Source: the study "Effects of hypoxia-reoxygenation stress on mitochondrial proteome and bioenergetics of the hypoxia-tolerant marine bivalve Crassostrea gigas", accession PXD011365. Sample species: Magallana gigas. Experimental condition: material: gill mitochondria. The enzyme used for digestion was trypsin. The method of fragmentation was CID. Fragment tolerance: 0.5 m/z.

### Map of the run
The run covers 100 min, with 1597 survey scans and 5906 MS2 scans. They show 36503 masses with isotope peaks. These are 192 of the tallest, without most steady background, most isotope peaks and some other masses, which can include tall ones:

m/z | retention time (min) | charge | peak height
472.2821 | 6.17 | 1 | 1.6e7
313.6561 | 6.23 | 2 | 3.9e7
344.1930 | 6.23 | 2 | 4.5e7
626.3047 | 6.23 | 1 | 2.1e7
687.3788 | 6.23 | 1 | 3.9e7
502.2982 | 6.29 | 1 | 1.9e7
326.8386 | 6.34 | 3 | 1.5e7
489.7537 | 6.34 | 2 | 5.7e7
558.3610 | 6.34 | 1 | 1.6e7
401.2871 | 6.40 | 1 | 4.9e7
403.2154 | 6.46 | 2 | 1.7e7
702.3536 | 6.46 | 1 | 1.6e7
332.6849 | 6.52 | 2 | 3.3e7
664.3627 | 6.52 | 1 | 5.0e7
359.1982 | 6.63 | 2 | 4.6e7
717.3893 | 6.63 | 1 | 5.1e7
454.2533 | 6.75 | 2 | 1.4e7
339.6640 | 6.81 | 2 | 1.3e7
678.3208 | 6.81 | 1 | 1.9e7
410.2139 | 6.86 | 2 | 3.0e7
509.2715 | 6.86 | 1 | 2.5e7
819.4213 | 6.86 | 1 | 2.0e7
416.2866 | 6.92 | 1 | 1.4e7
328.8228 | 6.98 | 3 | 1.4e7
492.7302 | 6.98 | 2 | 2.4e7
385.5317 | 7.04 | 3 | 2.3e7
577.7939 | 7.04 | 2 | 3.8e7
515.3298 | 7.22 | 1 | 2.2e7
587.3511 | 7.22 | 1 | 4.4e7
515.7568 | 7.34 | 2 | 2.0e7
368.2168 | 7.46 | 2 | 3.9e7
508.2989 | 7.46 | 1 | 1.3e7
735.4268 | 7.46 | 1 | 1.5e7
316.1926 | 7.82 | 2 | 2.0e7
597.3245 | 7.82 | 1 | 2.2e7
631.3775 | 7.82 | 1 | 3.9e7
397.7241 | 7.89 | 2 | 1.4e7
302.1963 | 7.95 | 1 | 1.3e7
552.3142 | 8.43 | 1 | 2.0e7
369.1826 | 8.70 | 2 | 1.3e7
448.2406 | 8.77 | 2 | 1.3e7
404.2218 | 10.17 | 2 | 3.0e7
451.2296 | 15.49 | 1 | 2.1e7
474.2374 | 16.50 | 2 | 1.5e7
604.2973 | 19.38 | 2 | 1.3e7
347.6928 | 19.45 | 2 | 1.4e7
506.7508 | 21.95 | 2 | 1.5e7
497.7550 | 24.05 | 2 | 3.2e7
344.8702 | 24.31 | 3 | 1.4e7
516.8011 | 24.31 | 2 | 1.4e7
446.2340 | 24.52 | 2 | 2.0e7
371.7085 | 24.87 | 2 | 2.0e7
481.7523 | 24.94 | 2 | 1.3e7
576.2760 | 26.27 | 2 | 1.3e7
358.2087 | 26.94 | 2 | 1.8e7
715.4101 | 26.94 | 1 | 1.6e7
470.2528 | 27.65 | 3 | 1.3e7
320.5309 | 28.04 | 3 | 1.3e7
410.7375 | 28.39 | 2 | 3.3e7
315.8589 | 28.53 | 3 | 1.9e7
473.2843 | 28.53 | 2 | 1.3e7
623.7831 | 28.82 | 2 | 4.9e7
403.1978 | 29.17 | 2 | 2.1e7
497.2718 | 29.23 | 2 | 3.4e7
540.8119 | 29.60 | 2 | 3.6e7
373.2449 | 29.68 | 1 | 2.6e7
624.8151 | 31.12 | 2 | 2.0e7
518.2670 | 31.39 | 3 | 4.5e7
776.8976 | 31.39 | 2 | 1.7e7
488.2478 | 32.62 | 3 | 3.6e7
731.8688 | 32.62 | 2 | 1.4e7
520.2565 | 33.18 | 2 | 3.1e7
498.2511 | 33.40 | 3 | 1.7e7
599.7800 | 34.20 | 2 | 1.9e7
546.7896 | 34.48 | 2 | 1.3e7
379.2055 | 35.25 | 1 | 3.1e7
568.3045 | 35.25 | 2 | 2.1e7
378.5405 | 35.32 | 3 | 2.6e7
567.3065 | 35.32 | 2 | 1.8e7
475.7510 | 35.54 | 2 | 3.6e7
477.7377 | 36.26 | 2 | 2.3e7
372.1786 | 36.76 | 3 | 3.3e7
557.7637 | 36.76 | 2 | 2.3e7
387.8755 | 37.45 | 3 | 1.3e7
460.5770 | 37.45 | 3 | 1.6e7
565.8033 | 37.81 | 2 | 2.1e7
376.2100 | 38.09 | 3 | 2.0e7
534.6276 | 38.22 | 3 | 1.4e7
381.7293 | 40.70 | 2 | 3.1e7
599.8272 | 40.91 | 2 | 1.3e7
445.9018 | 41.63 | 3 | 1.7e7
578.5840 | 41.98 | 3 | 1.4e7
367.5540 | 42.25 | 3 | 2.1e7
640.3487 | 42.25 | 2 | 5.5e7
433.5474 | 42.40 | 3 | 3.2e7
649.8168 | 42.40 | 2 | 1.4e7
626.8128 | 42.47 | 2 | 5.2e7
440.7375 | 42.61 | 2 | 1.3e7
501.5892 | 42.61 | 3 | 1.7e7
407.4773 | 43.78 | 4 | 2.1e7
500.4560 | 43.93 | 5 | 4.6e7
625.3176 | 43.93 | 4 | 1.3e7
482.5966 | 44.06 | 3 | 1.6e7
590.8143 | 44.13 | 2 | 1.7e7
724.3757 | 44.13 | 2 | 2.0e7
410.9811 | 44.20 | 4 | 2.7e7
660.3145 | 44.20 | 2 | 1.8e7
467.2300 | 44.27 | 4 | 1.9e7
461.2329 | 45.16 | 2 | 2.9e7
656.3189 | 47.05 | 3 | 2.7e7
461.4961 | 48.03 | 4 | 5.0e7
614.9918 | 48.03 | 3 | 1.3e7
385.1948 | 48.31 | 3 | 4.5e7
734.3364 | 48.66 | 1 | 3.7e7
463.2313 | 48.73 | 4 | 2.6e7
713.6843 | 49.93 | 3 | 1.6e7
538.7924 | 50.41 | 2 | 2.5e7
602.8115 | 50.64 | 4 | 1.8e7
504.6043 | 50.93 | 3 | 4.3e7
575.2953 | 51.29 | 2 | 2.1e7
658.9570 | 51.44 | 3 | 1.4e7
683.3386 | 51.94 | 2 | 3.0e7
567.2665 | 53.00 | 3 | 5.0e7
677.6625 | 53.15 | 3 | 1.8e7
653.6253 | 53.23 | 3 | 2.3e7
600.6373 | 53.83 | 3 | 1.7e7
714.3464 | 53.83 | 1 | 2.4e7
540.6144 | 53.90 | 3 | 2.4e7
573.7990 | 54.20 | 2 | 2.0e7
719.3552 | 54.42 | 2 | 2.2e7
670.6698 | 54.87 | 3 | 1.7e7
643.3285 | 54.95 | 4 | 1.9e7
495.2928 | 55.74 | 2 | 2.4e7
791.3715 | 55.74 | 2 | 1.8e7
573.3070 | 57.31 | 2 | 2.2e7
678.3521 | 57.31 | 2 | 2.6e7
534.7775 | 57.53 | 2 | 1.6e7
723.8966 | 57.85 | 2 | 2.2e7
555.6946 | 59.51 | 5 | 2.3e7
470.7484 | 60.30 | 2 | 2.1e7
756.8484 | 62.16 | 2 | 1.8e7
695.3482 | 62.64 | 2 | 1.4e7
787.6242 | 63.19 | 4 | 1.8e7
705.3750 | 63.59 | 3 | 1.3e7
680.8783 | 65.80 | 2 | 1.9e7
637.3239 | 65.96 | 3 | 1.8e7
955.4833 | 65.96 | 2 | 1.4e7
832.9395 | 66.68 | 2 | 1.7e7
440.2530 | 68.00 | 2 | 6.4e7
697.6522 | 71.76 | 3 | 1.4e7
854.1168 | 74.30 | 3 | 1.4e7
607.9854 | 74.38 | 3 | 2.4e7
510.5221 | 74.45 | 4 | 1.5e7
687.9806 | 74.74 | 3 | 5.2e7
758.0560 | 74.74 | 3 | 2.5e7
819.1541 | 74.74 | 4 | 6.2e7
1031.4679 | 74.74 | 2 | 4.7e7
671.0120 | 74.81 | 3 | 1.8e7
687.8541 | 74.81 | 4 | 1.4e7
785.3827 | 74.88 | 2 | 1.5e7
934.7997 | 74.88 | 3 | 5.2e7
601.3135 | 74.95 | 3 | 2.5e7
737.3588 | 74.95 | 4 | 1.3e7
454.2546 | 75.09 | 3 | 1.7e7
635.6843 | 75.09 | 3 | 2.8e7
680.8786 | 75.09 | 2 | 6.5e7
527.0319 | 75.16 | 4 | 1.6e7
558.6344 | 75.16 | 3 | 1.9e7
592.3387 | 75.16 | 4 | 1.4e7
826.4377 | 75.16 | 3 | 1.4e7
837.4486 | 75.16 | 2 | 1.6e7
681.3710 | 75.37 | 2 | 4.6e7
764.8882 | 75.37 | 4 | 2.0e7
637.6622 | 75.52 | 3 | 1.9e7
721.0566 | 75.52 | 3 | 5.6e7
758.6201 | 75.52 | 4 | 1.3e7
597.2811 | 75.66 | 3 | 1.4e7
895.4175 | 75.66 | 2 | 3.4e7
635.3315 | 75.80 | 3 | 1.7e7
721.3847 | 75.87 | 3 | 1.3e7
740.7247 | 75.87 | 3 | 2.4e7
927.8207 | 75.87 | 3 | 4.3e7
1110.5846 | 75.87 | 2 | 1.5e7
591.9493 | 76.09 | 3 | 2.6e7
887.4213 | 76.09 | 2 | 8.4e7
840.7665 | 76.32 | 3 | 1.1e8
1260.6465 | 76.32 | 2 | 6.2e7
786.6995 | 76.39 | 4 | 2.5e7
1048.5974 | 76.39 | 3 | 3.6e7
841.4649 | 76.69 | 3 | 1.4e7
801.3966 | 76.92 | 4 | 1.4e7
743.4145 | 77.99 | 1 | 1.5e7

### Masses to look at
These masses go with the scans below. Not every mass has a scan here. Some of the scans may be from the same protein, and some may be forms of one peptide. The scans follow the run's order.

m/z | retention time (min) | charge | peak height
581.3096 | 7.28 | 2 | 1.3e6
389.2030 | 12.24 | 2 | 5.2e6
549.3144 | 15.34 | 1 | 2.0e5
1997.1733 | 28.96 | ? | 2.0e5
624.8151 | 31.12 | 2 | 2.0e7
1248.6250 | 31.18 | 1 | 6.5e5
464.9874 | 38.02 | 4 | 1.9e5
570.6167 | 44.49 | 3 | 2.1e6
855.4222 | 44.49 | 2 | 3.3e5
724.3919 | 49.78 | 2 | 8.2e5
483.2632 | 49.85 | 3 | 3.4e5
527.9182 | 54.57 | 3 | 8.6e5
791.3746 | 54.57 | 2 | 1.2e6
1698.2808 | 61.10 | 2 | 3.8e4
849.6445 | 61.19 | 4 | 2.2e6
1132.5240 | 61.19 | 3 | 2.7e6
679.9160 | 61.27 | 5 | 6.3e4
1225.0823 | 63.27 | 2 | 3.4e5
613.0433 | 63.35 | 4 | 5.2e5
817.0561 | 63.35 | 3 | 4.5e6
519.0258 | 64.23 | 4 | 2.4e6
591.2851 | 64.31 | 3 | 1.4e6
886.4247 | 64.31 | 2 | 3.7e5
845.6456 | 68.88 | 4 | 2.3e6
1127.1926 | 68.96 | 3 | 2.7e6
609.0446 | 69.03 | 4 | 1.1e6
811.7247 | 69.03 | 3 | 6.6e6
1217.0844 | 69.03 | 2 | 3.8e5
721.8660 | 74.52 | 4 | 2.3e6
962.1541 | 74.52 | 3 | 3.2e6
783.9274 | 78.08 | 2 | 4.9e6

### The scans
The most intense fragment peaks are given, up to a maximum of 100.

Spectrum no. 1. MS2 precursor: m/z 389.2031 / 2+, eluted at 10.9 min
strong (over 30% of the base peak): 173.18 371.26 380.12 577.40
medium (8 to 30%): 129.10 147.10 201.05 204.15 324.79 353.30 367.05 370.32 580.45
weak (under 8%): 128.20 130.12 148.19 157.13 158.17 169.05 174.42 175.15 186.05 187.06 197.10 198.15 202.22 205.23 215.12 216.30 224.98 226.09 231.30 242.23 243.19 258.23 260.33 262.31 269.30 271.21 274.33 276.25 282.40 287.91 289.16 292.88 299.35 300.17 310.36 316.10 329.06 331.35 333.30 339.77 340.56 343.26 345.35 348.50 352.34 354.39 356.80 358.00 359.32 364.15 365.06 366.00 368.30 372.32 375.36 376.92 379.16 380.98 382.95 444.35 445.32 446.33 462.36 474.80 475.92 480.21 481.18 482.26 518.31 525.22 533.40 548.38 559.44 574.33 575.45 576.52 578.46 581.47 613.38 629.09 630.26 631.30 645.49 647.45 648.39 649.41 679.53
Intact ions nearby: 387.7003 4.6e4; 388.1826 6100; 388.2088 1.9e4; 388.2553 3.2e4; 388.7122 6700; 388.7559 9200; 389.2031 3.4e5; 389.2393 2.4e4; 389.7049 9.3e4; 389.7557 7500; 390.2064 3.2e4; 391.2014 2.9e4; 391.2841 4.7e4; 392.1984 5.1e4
Peak labels: -
Suggested sequence: unassigned

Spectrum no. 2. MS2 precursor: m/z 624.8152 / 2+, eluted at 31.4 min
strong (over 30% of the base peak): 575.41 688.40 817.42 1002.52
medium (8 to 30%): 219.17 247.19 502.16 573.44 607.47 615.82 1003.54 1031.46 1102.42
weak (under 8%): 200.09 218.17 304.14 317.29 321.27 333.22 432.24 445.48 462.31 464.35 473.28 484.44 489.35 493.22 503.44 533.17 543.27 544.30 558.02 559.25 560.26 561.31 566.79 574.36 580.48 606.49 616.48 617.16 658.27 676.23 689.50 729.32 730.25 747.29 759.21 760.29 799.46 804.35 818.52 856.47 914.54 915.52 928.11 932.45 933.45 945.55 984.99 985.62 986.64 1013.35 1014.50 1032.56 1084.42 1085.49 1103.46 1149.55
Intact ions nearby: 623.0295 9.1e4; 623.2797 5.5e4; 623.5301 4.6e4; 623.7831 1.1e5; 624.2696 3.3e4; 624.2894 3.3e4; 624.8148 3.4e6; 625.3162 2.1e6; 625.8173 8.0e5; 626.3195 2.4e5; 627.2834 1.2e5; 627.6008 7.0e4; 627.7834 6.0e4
Peak labels: [(218.17, "y2"), (219.17, "a2"), (247.19, "b2"), (304.14, "b3"), (317.29, "y3"), (432.24, "b4"), (473.28, "y9++"), (502.16, "y5 or y10++"), (561.31, "b5"), (573.44, "y6"), (574.36, "y6 M+1"), (575.41, "y11++"), (615.82, "parent-H2O++"), (676.23, "b6"), (688.40, "y7"), (689.50, "y7 M+1"), (729.32, "b7-H2O"), (730.25, "b7-NH3"), (747.29, "b7"), (804.35, "b8"), (817.42, "y8"), (818.52, "y8 M+1"), (914.54, "b9-H2O"), (915.52, "b9-NH3"), (932.45, "b9"), (933.45, "b9 M+1"), (945.55, "y9"), (1002.52, "y10"), (1003.54, "y10 M+1"), (1031.46, "b10"), (1032.56, "b10 M+1"), (1102.42, "b11"), (1103.46, "b11 M+1")]
Suggested sequence: VFGQEDAGQVAK (0.99)

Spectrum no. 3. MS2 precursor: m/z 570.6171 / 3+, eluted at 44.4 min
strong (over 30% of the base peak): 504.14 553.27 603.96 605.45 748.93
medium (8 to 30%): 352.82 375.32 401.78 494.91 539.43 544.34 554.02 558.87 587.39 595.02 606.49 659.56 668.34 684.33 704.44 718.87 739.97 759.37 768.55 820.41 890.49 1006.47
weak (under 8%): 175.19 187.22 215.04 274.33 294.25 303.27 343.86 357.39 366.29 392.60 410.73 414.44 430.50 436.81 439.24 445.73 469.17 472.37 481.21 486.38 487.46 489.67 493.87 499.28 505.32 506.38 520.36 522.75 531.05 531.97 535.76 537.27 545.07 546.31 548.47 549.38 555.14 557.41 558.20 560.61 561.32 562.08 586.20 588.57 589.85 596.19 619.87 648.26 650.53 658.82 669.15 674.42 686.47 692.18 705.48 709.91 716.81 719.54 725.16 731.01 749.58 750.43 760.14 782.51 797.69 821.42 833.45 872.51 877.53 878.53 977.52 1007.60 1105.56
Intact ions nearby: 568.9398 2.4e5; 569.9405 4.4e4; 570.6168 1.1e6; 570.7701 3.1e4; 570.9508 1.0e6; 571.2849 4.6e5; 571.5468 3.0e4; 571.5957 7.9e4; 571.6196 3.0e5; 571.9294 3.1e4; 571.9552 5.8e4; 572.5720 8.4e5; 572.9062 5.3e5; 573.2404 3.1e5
Peak labels: [(175.19, "y1"), (352.82, "y6++"), (375.32, "y3 or b6++"), (401.78, "b7-H2O++"), (410.73, "b7++"), (439.24, "b8++"), (445.73, "y8++"), (494.91, "b9-H2O++"), (504.14, "b9++ or y4"), (520.36, "b4"), (544.34, "b10-H2O++"), (553.27, "b10++"), (595.02, "b11-H2O++"), (603.96, "b11++"), (605.45, "y5"), (606.49, "y5 M+1"), (648.26, "b5"), (659.56, "b12-H2O++"), (668.34, "b12++"), (704.44, "y6"), (705.48, "y6 M+1"), (718.87, "b13++"), (759.37, "b14-H2O++"), (768.55, "b14++"), (820.41, "b7"), (821.42, "b7 M+1"), (833.45, "y7"), (877.53, "b8"), (878.53, "b8 M+1"), (890.49, "y8"), (1006.47, "b9"), (1007.60, "b9 M+1"), (1105.56, "b10")]
Suggested sequence: KDFEQTAGEVTETVR (0.99)

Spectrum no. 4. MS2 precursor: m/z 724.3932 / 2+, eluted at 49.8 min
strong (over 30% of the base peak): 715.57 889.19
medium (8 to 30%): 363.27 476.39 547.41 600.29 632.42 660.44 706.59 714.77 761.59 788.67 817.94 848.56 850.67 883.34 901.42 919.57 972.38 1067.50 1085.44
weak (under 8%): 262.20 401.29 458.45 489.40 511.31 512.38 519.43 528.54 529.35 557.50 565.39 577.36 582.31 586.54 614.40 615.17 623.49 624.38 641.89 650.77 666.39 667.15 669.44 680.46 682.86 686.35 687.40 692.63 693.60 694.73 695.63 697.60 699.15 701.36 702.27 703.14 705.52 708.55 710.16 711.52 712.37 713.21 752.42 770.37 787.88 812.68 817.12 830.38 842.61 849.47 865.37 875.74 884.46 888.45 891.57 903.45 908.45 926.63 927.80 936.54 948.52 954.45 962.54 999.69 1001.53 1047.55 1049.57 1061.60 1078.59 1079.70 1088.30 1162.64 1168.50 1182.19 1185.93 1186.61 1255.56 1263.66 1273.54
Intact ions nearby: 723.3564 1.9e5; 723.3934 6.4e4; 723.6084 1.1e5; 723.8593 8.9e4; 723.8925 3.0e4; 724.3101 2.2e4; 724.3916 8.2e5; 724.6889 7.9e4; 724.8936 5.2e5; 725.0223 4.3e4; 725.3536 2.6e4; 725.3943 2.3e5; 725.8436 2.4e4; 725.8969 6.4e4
Peak labels: [(262.20, "y2"), (363.27, "y3"), (476.39, "y4"), (547.41, "y5"), (582.31, "b6-H2O"), (600.29, "b6"), (632.42, "y12++"), (660.44, "y6"), (687.40, "b7"), (715.57, "parent-H2O++"), (761.59, "y7"), (770.37, "b8-H2O"), (848.56, "y8"), (849.47, "y8 M+1"), (883.34, "b9-H2O"), (901.42, "b9"), (919.57, "y9"), (954.45, "b10-H2O"), (972.38, "b10"), (1047.55, "y10"), (1067.50, "b11-H2O"), (1085.44, "b11"), (1162.64, "y11"), (1186.61, "b12"), (1263.66, "y12")]
Suggested sequence: ALTDQASTLALTSR (0.99)

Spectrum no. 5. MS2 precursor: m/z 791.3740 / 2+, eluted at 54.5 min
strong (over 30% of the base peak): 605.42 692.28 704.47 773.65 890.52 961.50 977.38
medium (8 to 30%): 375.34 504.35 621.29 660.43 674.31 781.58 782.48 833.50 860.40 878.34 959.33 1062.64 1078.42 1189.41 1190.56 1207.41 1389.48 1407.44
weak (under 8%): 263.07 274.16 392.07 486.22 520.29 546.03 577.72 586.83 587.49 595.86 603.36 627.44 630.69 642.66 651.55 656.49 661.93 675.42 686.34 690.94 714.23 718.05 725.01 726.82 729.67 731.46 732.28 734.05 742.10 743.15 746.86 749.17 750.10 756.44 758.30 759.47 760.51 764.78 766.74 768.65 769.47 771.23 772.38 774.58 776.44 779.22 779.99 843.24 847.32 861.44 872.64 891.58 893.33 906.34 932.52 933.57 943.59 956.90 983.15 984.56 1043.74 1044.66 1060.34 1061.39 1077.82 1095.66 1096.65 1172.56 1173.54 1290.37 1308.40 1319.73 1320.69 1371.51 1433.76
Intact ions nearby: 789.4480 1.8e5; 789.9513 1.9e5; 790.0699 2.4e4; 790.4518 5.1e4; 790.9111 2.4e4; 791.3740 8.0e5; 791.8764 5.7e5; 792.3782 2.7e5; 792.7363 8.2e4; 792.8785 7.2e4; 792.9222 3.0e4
Compared with scan 3, this peptide measures about 128.10 Da lighter. Recurring here: scan 3's y5, y6, y7 and y8. Moved by the same mass: scan 3's b4 to 392.07 (b3 here), b5 to 520.29 (b4 here), b7 to 692.28 (b6 here), b9 to 878.34 (b8 here), b10 to 977.38 (b9 here).
Peak labels: [(263.07, "b2"), (274.16, "y2"), (375.34, "y3"), (392.07, "b3"), (486.22, "y4-H2O"), (504.35, "y4"), (520.29, "b4"), (603.36, "b5-H2O"), (605.42, "y5"), (621.29, "b5"), (660.43, "y12++"), (674.31, "b6-H2O"), (686.34, "y6-H2O"), (692.28, "b6"), (704.47, "y6"), (731.46, "b7-H2O"), (782.48, "parent-H2O++"), (833.50, "y7"), (860.40, "b8-H2O"), (878.34, "b8"), (890.52, "y8"), (891.58, "y8 M+1"), (943.59, "y9-H2O"), (959.33, "b9-H2O"), (961.50, "y9"), (977.38, "b9"), (1060.34, "b10-H2O"), (1062.64, "y10"), (1078.42, "b10"), (1172.56, "y11-H2O"), (1189.41, "b11-H2O"), (1207.41, "b11"), (1319.73, "y12"), (1320.69, "y12 M+1"), (1389.48, "b13-H2O"), (1407.44, "b13")]
Suggested sequence: DFEQTAGEVTETVR (0.99)

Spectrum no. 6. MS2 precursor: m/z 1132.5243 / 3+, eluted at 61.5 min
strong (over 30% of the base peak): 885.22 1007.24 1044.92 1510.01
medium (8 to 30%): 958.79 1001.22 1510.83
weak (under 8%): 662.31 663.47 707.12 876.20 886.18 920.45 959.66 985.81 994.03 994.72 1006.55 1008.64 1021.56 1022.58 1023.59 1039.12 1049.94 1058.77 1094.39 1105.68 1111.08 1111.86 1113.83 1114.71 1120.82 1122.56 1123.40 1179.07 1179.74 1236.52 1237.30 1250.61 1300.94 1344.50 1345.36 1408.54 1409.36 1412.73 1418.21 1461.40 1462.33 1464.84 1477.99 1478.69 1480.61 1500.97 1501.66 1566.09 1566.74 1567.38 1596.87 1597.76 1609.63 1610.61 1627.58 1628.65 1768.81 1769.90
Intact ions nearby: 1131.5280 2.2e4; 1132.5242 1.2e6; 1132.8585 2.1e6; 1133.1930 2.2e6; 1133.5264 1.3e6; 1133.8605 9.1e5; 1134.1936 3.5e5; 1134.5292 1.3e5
Peak labels: [(885.22, "y17++"), (958.79, "y18++"), (994.03, "y19++"), (1001.22, "y29-NH3+++ or y29-H2O+++"), (1007.24, "y29+++"), (1044.92, "y30+++"), (1122.56, "y22++"), (1510.01, "y29++"), (1596.87, "b30++"), (1609.63, "b15-H2O"), (1627.58, "b15"), (1628.65, "b15 M+1"), (1768.81, "y17"), (1769.90, "y17 M+1")]
Suggested sequence: YTLPSM[Oxidation]SQDIGAEAFPSGDYEVTGTVTDKDGK (0.99)

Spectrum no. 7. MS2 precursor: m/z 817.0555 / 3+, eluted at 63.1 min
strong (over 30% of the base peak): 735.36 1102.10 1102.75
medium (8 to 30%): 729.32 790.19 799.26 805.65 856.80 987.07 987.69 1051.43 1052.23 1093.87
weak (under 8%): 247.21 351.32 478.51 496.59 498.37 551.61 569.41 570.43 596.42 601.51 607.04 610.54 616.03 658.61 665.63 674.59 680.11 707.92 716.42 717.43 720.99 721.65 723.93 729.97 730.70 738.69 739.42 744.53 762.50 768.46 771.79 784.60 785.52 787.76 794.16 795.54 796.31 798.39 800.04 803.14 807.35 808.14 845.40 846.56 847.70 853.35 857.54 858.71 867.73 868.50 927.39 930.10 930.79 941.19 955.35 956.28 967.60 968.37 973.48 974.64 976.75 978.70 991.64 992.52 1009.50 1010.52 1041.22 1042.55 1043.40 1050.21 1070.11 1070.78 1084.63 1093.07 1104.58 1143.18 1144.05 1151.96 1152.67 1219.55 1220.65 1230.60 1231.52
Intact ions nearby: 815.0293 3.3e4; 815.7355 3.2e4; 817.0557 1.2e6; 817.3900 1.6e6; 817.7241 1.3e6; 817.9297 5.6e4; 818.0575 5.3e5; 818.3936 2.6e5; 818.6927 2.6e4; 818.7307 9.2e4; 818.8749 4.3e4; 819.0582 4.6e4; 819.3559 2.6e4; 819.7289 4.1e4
Peak labels: [(351.32, "y3"), (498.37, "y4"), (569.41, "y5"), (570.43, "y5 M+1"), (616.03, "y10++"), (716.42, "y6"), (717.43, "y6 M+1"), (720.99, "y12++"), (735.36, "y18+++"), (790.19, "y13-H2O++"), (799.26, "y13++"), (845.40, "y7"), (846.56, "y7 M+1"), (853.35, "b7"), (856.80, "y14++"), (930.10, "y15++"), (973.48, "y8"), (974.64, "y8 M+1"), (987.07, "y16++"), (1009.50, "b8"), (1010.52, "b8 M+1"), (1051.43, "y17++"), (1102.10, "y18++"), (1219.55, "b10"), (1220.65, "b10 M+1"), (1230.60, "y10"), (1231.52, "y10 M+1")]
Suggested sequence: FVTENM[Oxidation]DRPIQEQEFAFGFK (0.99)

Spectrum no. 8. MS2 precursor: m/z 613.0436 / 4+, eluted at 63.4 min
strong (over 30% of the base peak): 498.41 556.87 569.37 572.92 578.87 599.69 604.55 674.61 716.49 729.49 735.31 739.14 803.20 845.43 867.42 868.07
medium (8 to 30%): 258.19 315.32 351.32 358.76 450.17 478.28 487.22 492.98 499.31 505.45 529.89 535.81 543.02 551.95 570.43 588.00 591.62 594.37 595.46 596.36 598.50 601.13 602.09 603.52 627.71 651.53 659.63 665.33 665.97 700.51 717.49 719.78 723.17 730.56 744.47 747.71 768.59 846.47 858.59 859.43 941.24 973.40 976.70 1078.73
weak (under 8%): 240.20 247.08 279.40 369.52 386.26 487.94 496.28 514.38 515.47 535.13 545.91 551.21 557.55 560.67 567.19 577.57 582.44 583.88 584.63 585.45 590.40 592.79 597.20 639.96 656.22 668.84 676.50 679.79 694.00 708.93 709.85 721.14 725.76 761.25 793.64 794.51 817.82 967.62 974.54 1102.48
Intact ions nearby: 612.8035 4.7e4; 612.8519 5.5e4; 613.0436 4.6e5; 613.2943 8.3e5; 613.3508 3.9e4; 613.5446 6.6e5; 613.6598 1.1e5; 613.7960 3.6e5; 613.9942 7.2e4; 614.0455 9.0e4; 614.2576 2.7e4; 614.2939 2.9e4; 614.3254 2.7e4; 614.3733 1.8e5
The same neutral mass as scan 7, in a different charge state and at about the same time. Recurring here: scan 7's y3, y4, y5, y6, y7, y8 and y18+++.
Peak labels: [(247.08, "b2"), (351.32, "y3"), (358.76, "y6++"), (498.41, "y4"), (499.31, "y4 M+1"), (505.45, "b8++"), (551.95, "y9++"), (569.37, "y5"), (570.43, "y5 M+1"), (674.61, "b11++"), (716.49, "y6"), (717.49, "y6 M+1"), (735.31, "y18+++"), (739.14, "b12++"), (803.20, "b13++"), (845.43, "y7"), (846.47, "y7 M+1"), (858.59, "b14-H2O++"), (867.42, "b14++"), (941.24, "b15++"), (973.40, "y8"), (974.54, "y8 M+1"), (976.70, "b16++"), (1078.73, "b18++")]
Suggested sequence: FVTENM[Oxidation]DRPIQEQEFAFGFK (0.99)

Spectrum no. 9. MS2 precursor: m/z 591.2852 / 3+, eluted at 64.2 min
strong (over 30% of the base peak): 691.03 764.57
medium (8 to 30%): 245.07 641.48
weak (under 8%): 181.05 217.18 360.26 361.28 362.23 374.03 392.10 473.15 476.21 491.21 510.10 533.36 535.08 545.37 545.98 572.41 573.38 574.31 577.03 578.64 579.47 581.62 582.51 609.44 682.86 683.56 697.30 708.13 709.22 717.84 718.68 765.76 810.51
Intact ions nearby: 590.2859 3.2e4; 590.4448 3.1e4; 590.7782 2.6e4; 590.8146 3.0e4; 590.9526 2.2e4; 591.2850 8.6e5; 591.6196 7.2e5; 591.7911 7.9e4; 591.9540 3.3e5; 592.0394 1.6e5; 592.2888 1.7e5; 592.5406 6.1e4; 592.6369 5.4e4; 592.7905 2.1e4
Peak labels: [(217.18, "a2"), (245.07, "b2"), (392.10, "b3"), (577.03, "y10++"), (641.48, "y11++"), (691.03, "y12++"), (764.57, "y13++")]
Suggested sequence: DEFVESLAEAYQKDK (0.90)

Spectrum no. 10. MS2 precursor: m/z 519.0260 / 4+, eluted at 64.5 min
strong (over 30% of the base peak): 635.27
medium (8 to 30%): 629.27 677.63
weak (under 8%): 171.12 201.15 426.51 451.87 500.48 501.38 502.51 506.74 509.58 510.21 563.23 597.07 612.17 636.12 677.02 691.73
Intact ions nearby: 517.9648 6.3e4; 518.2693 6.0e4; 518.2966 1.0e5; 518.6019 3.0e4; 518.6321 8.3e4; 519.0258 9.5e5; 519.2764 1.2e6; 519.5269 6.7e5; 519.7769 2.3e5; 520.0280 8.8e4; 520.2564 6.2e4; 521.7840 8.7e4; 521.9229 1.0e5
Peak labels: -
Suggested sequence: unassigned

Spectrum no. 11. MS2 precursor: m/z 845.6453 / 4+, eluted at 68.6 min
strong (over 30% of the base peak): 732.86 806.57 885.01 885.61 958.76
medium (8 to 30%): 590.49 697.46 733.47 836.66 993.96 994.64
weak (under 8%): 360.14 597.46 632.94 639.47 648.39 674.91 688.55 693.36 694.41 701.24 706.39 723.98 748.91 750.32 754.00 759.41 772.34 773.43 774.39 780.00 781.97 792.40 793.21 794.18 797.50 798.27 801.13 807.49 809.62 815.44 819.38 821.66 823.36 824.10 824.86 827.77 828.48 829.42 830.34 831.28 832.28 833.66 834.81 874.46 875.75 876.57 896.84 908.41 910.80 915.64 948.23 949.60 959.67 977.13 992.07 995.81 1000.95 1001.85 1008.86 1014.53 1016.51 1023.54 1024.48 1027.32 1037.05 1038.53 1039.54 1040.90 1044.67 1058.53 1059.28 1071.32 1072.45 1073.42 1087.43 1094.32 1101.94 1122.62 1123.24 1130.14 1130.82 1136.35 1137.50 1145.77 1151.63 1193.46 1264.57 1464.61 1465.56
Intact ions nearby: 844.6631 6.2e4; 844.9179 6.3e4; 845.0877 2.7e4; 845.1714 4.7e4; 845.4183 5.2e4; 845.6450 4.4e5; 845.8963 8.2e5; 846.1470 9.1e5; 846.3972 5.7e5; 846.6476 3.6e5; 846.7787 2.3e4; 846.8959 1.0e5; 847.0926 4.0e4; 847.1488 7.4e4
Against scan 6, this peptide measures about 16.00 Da lighter. Recurring here: that scan's y17++, y18++, y19++ and y22++.
Peak labels: [(590.49, "y17+++"), (693.36, "b6"), (694.41, "b6 M+1"), (697.46, "b13++"), (732.86, "b14++"), (806.57, "b15++"), (836.66, "y16++"), (885.01, "y17++"), (958.76, "y18++"), (993.96, "y19++"), (1023.54, "b9"), (1024.48, "b9 M+1"), (1058.53, "y20++"), (1122.62, "y22++"), (1136.35, "b10"), (1137.50, "b10 M+1"), (1464.61, "b14"), (1465.56, "b14 M+1")]
Suggested sequence: YTLPSMSQDIGAEAFPSGDYEVTGTVTDKDGK (0.99)

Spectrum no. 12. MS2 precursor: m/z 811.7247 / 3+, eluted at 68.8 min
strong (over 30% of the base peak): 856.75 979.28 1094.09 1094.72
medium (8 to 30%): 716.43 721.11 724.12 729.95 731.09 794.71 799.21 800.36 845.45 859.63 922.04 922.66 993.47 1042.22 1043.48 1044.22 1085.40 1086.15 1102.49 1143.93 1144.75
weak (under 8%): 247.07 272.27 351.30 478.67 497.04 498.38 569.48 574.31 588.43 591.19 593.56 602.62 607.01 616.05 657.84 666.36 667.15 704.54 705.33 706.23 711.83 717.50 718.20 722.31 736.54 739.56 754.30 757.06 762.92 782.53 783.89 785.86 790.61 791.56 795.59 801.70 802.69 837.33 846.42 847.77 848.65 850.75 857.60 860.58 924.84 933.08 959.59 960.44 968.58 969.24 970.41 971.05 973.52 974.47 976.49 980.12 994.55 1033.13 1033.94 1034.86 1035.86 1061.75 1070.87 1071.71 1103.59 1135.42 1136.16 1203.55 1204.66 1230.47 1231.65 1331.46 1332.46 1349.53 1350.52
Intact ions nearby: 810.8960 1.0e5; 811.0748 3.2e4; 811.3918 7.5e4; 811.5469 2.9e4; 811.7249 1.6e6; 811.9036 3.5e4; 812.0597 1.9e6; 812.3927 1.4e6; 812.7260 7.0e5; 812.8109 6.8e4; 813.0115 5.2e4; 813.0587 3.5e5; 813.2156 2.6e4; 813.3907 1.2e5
Relative to scan 7, this peptide measures about 15.99 Da lighter. Shared peaks include that scan's y6, y7, y8, y10, y10++, y12++, y13++ and y14++. Moved by the same mass, divided by the ion's charge: scan 7's b8 to 993.47, b10 to 1203.55, y15++ to 922.04, y16++ to 979.28, y17++ to 1043.48.
Peak labels: [(247.07, "b2"), (351.30, "y3"), (498.38, "y4"), (569.48, "y5"), (591.19, "b5"), (616.05, "y10++"), (666.36, "b11++"), (705.33, "b6-NH3"), (716.43, "y6"), (717.50, "y6 M+1"), (721.11, "y12++"), (729.95, "y18+++"), (794.71, "b13++"), (799.21, "y13++"), (845.45, "y7"), (846.42, "y7 M+1"), (856.75, "y14++"), (859.63, "b14++"), (922.04, "y15++"), (933.08, "b15++"), (968.58, "b16++"), (973.52, "y8"), (974.47, "y8 M+1"), (976.49, "b8-NH3"), (979.28, "y16++"), (993.47, "b8"), (994.55, "b8 M+1"), (1042.22, "b17++"), (1043.48, "y17++"), (1094.09, "y18++"), (1102.49, "y9"), (1103.59, "y9 M+1"), (1143.93, "y19++ or b19++"), (1203.55, "b10"), (1204.66, "b10 M+1"), (1230.47, "y10"), (1231.65, "y10 M+1")]
Suggested sequence: FVTENMDRPIQEQEFAFGFK (0.99)

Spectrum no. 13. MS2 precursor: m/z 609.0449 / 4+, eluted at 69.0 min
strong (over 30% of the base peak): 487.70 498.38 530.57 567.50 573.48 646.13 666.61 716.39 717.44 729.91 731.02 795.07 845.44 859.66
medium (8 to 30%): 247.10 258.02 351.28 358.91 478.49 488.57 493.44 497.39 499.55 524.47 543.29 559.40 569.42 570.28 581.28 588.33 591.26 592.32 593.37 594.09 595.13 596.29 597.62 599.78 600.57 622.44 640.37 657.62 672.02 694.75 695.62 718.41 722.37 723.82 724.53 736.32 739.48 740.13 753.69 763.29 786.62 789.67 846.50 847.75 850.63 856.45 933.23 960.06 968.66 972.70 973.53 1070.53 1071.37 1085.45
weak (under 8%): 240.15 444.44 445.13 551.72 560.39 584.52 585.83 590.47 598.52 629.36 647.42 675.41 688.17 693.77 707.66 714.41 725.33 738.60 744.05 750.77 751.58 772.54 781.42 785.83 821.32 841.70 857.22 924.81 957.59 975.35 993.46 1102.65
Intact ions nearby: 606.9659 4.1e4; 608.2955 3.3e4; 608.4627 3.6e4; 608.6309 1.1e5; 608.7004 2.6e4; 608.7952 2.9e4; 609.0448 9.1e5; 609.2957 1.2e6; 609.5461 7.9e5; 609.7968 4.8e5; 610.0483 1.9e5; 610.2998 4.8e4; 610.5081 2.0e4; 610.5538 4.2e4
The same neutral mass as scan 12, in a different charge state and at about the same time. Shared peaks include scan 12's y4, y5, y6, y7, y8, y9, y14++ and y18+++.
Peak labels: [(247.10, "b2"), (351.28, "y3"), (358.91, "y6++"), (497.39, "b8++"), (498.38, "y4"), (499.55, "y4 M+1"), (569.42, "y5"), (570.28, "y5 M+1"), (591.26, "b5"), (593.37, "b10-H2O++"), (666.61, "b11++"), (716.39, "y6"), (717.44, "y6 M+1"), (722.37, "b6"), (729.91, "y18+++"), (795.07, "b13++"), (845.44, "y7"), (846.50, "y7 M+1"), (850.63, "b14-H2O++"), (856.45, "y14++"), (859.66, "b14++"), (933.23, "b15++"), (968.66, "b16++"), (973.53, "y8"), (993.46, "b8"), (1070.53, "b18++"), (1102.65, "y9")]
Suggested sequence: FVTENMDRPIQEQEFAFGFK (0.99)

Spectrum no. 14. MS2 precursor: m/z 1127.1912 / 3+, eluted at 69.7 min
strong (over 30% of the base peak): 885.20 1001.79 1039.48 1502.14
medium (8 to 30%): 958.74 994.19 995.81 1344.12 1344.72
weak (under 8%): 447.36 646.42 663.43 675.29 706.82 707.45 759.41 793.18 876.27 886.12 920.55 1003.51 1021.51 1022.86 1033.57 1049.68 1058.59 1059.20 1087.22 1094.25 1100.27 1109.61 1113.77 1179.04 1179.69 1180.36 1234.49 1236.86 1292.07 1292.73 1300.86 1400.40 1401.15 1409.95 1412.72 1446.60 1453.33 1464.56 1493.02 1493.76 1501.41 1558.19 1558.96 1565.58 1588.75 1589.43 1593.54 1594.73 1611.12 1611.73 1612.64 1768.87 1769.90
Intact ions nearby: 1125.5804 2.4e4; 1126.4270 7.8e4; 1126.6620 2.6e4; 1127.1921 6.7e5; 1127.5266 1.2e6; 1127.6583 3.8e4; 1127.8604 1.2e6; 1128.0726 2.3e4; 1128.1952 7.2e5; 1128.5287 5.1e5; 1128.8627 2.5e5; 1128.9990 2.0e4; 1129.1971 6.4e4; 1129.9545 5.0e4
Same neutral mass as scan 11, in a different charge state. The peaks in common include that scan's b14, y17++, y18++, y19++ and y20++.
Peak labels: [(885.20, "y17++"), (958.74, "y18++"), (994.19, "y19++"), (995.81, "y29-H2O+++ or y29-NH3+++"), (1001.79, "y29+++"), (1021.51, "y10"), (1039.48, "y30+++"), (1049.68, "y20-H2O++"), (1058.59, "y20++"), (1094.25, "y21++"), (1179.04, "y23++"), (1236.86, "y24++"), (1344.12, "y26++"), (1412.72, "y13"), (1453.33, "y28++"), (1464.56, "b14"), (1502.14, "y29++"), (1558.19, "y30++"), (1588.75, "b30++"), (1611.73, "b15"), (1612.64, "b15 M+1"), (1768.87, "y17"), (1769.90, "y17 M+1")]
Suggested sequence: YTLPSMSQDIGAEAFPSGDYEVTGTVTDKDGK (0.99)

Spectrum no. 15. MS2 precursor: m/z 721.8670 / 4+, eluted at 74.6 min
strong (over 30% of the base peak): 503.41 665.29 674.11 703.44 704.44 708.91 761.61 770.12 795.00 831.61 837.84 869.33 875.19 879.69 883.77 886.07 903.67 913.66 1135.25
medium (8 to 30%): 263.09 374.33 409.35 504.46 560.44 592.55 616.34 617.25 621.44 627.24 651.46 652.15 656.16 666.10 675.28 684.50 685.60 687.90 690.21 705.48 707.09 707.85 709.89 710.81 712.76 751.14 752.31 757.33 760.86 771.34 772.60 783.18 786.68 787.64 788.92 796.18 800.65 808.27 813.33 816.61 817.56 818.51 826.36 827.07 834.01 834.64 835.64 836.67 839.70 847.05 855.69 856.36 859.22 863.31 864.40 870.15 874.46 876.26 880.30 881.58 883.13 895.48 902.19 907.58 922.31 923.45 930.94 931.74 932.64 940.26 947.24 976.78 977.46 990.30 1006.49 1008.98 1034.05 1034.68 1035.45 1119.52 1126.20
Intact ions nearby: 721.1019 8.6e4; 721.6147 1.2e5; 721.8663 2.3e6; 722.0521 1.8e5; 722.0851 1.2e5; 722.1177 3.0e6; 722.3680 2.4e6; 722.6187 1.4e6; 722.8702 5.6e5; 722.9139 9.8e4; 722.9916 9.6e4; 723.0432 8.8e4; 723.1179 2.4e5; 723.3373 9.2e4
Peak labels: [(263.09, "b2"), (374.33, "y3"), (503.41, "y4"), (616.34, "y5"), (674.11, "b12++"), (770.12, "y13++"), (817.56, "y7"), (818.51, "y7 M+1"), (826.36, "y14++"), (883.77, "y15++"), (903.67, "b16++"), (940.26, "y16++"), (1006.49, "b9"), (1034.68, "b18++"), (1119.52, "b10 or y19++"), (1135.25, "b20++")]
Suggested sequence: VYLQSGNLMLNITDKDFDSNLENLK (0.99)

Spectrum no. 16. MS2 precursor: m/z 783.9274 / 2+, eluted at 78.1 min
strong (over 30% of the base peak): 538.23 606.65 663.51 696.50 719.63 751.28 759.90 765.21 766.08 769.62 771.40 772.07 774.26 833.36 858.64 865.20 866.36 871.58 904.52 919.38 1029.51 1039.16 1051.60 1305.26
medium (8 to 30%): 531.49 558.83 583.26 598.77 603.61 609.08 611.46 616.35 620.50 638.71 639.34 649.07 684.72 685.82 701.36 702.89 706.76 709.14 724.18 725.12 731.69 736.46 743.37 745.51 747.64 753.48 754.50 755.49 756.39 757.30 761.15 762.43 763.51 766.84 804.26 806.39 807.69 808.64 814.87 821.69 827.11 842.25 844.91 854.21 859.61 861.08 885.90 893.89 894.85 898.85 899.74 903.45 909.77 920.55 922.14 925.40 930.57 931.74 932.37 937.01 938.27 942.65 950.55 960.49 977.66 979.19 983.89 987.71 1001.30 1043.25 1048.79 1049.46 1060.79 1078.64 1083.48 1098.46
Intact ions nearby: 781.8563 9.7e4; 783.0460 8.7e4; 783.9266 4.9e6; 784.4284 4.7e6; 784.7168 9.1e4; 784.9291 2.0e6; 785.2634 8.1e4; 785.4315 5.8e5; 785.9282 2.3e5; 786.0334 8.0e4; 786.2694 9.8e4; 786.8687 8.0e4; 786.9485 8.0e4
Peak labels: [(538.23, "y4"), (583.26, "b5"), (606.65, "y10++"), (696.50, "b6"), (701.36, "y5"), (753.48, "b7"), (866.36, "b8"), (871.58, "y7"), (1029.51, "b9"), (1098.46, "y9")]
Suggested sequence: [Acetyl]-AEILNLGIYYLDK (0.50); or [Acetyl]-AEILNLGLYYLDK (0.50)
I/L variants: identical fragment masses.

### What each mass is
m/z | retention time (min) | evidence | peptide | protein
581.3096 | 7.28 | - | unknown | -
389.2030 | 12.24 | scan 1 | unknown | -
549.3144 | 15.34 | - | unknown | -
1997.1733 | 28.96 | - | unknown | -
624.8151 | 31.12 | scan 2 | VFGQEDAGQVAK | EF-hand domain-containing protein (A0A8W8IHX0)
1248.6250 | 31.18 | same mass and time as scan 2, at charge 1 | VFGQEDAGQVAK | EF-hand domain-containing protein (A0A8W8IHX0)
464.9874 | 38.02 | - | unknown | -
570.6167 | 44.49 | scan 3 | KDFEQTAGEVTETVR | UPF0451 protein C17orf61-like protein (K1PKR2)
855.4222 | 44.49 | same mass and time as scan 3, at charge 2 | KDFEQTAGEVTETVR | UPF0451 protein C17orf61-like protein (K1PKR2)
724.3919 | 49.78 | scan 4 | ALTDQASTLALTSR | Ornithine aminotransferase (A0A8W8IR71)
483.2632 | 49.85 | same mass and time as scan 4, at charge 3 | ALTDQASTLALTSR | Ornithine aminotransferase (A0A8W8IR71)
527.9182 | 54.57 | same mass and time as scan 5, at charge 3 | DFEQTAGEVTETVR | UPF0451 protein C17orf61-like protein (K1PKR2)
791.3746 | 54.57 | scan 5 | DFEQTAGEVTETVR | UPF0451 protein C17orf61-like protein (K1PKR2)
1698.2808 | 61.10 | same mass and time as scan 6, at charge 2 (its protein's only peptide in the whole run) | YTLPSM[Oxidation]SQDIGAEAFPSGDYEVTGTVTDKDGK | Ganglioside GM2 activator (K1QVY2) (rests on one peptide)
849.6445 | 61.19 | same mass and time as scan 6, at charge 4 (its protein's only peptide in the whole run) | YTLPSM[Oxidation]SQDIGAEAFPSGDYEVTGTVTDKDGK | Ganglioside GM2 activator (K1QVY2) (rests on one peptide)
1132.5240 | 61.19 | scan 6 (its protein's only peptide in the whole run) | YTLPSM[Oxidation]SQDIGAEAFPSGDYEVTGTVTDKDGK | Ganglioside GM2 activator (K1QVY2) (rests on one peptide)
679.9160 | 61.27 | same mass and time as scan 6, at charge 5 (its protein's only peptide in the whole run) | YTLPSM[Oxidation]SQDIGAEAFPSGDYEVTGTVTDKDGK | Ganglioside GM2 activator (K1QVY2) (rests on one peptide)
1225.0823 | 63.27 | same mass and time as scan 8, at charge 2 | FVTENM[Oxidation]DRPIQEQEFAFGFK | EF-hand domain-containing protein (A0A8W8IHX0)
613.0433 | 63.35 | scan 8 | FVTENM[Oxidation]DRPIQEQEFAFGFK | EF-hand domain-containing protein (A0A8W8IHX0)
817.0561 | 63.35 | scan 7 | FVTENM[Oxidation]DRPIQEQEFAFGFK | EF-hand domain-containing protein (A0A8W8IHX0)
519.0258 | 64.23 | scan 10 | unknown | -
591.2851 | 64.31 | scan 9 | DEFVESLAEAYQKDK | EF-hand domain-containing protein (A0A8W8IHX0)
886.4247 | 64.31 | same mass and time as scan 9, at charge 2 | DEFVESLAEAYQKDK | EF-hand domain-containing protein (A0A8W8IHX0)
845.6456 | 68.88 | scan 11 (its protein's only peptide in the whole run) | YTLPSMSQDIGAEAFPSGDYEVTGTVTDKDGK | Ganglioside GM2 activator (K1QVY2) (rests on one peptide)
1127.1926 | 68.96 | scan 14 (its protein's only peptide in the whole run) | YTLPSMSQDIGAEAFPSGDYEVTGTVTDKDGK | Ganglioside GM2 activator (K1QVY2) (rests on one peptide)
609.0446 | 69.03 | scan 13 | FVTENMDRPIQEQEFAFGFK | EF-hand domain-containing protein (A0A8W8IHX0)
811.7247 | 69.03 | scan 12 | FVTENMDRPIQEQEFAFGFK | EF-hand domain-containing protein (A0A8W8IHX0)
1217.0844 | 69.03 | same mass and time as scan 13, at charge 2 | FVTENMDRPIQEQEFAFGFK | EF-hand domain-containing protein (A0A8W8IHX0)
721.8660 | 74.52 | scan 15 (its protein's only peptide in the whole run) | VYLQSGNLMLNITDKDFDSNLENLK | Prohibitin (A0A8W8K2D6) (rests on one peptide)
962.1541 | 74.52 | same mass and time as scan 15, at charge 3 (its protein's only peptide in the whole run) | VYLQSGNLMLNITDKDFDSNLENLK | Prohibitin (A0A8W8K2D6) (rests on one peptide)
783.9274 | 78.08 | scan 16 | [Acetyl]-AEILNLGIYYLDK (I or L uncertain) | UPF0451 protein C17orf61-like protein (K1PKR2)

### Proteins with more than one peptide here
- Scans 2, 7, 8, 9, 12 and 13: 3 peptides of EF-hand domain-containing protein (A0A8W8IHX0, Magallana gigas). These scans cover residues 113-127 and 144-175 of its 217 residues.
- Scans 3, 5 and 16: 3 peptides of UPF0451 protein C17orf61-like protein (CGI_10002519, K1PKR2, Magallana gigas). These scans cover residues 2-14 and 24-38 of its 319 residues.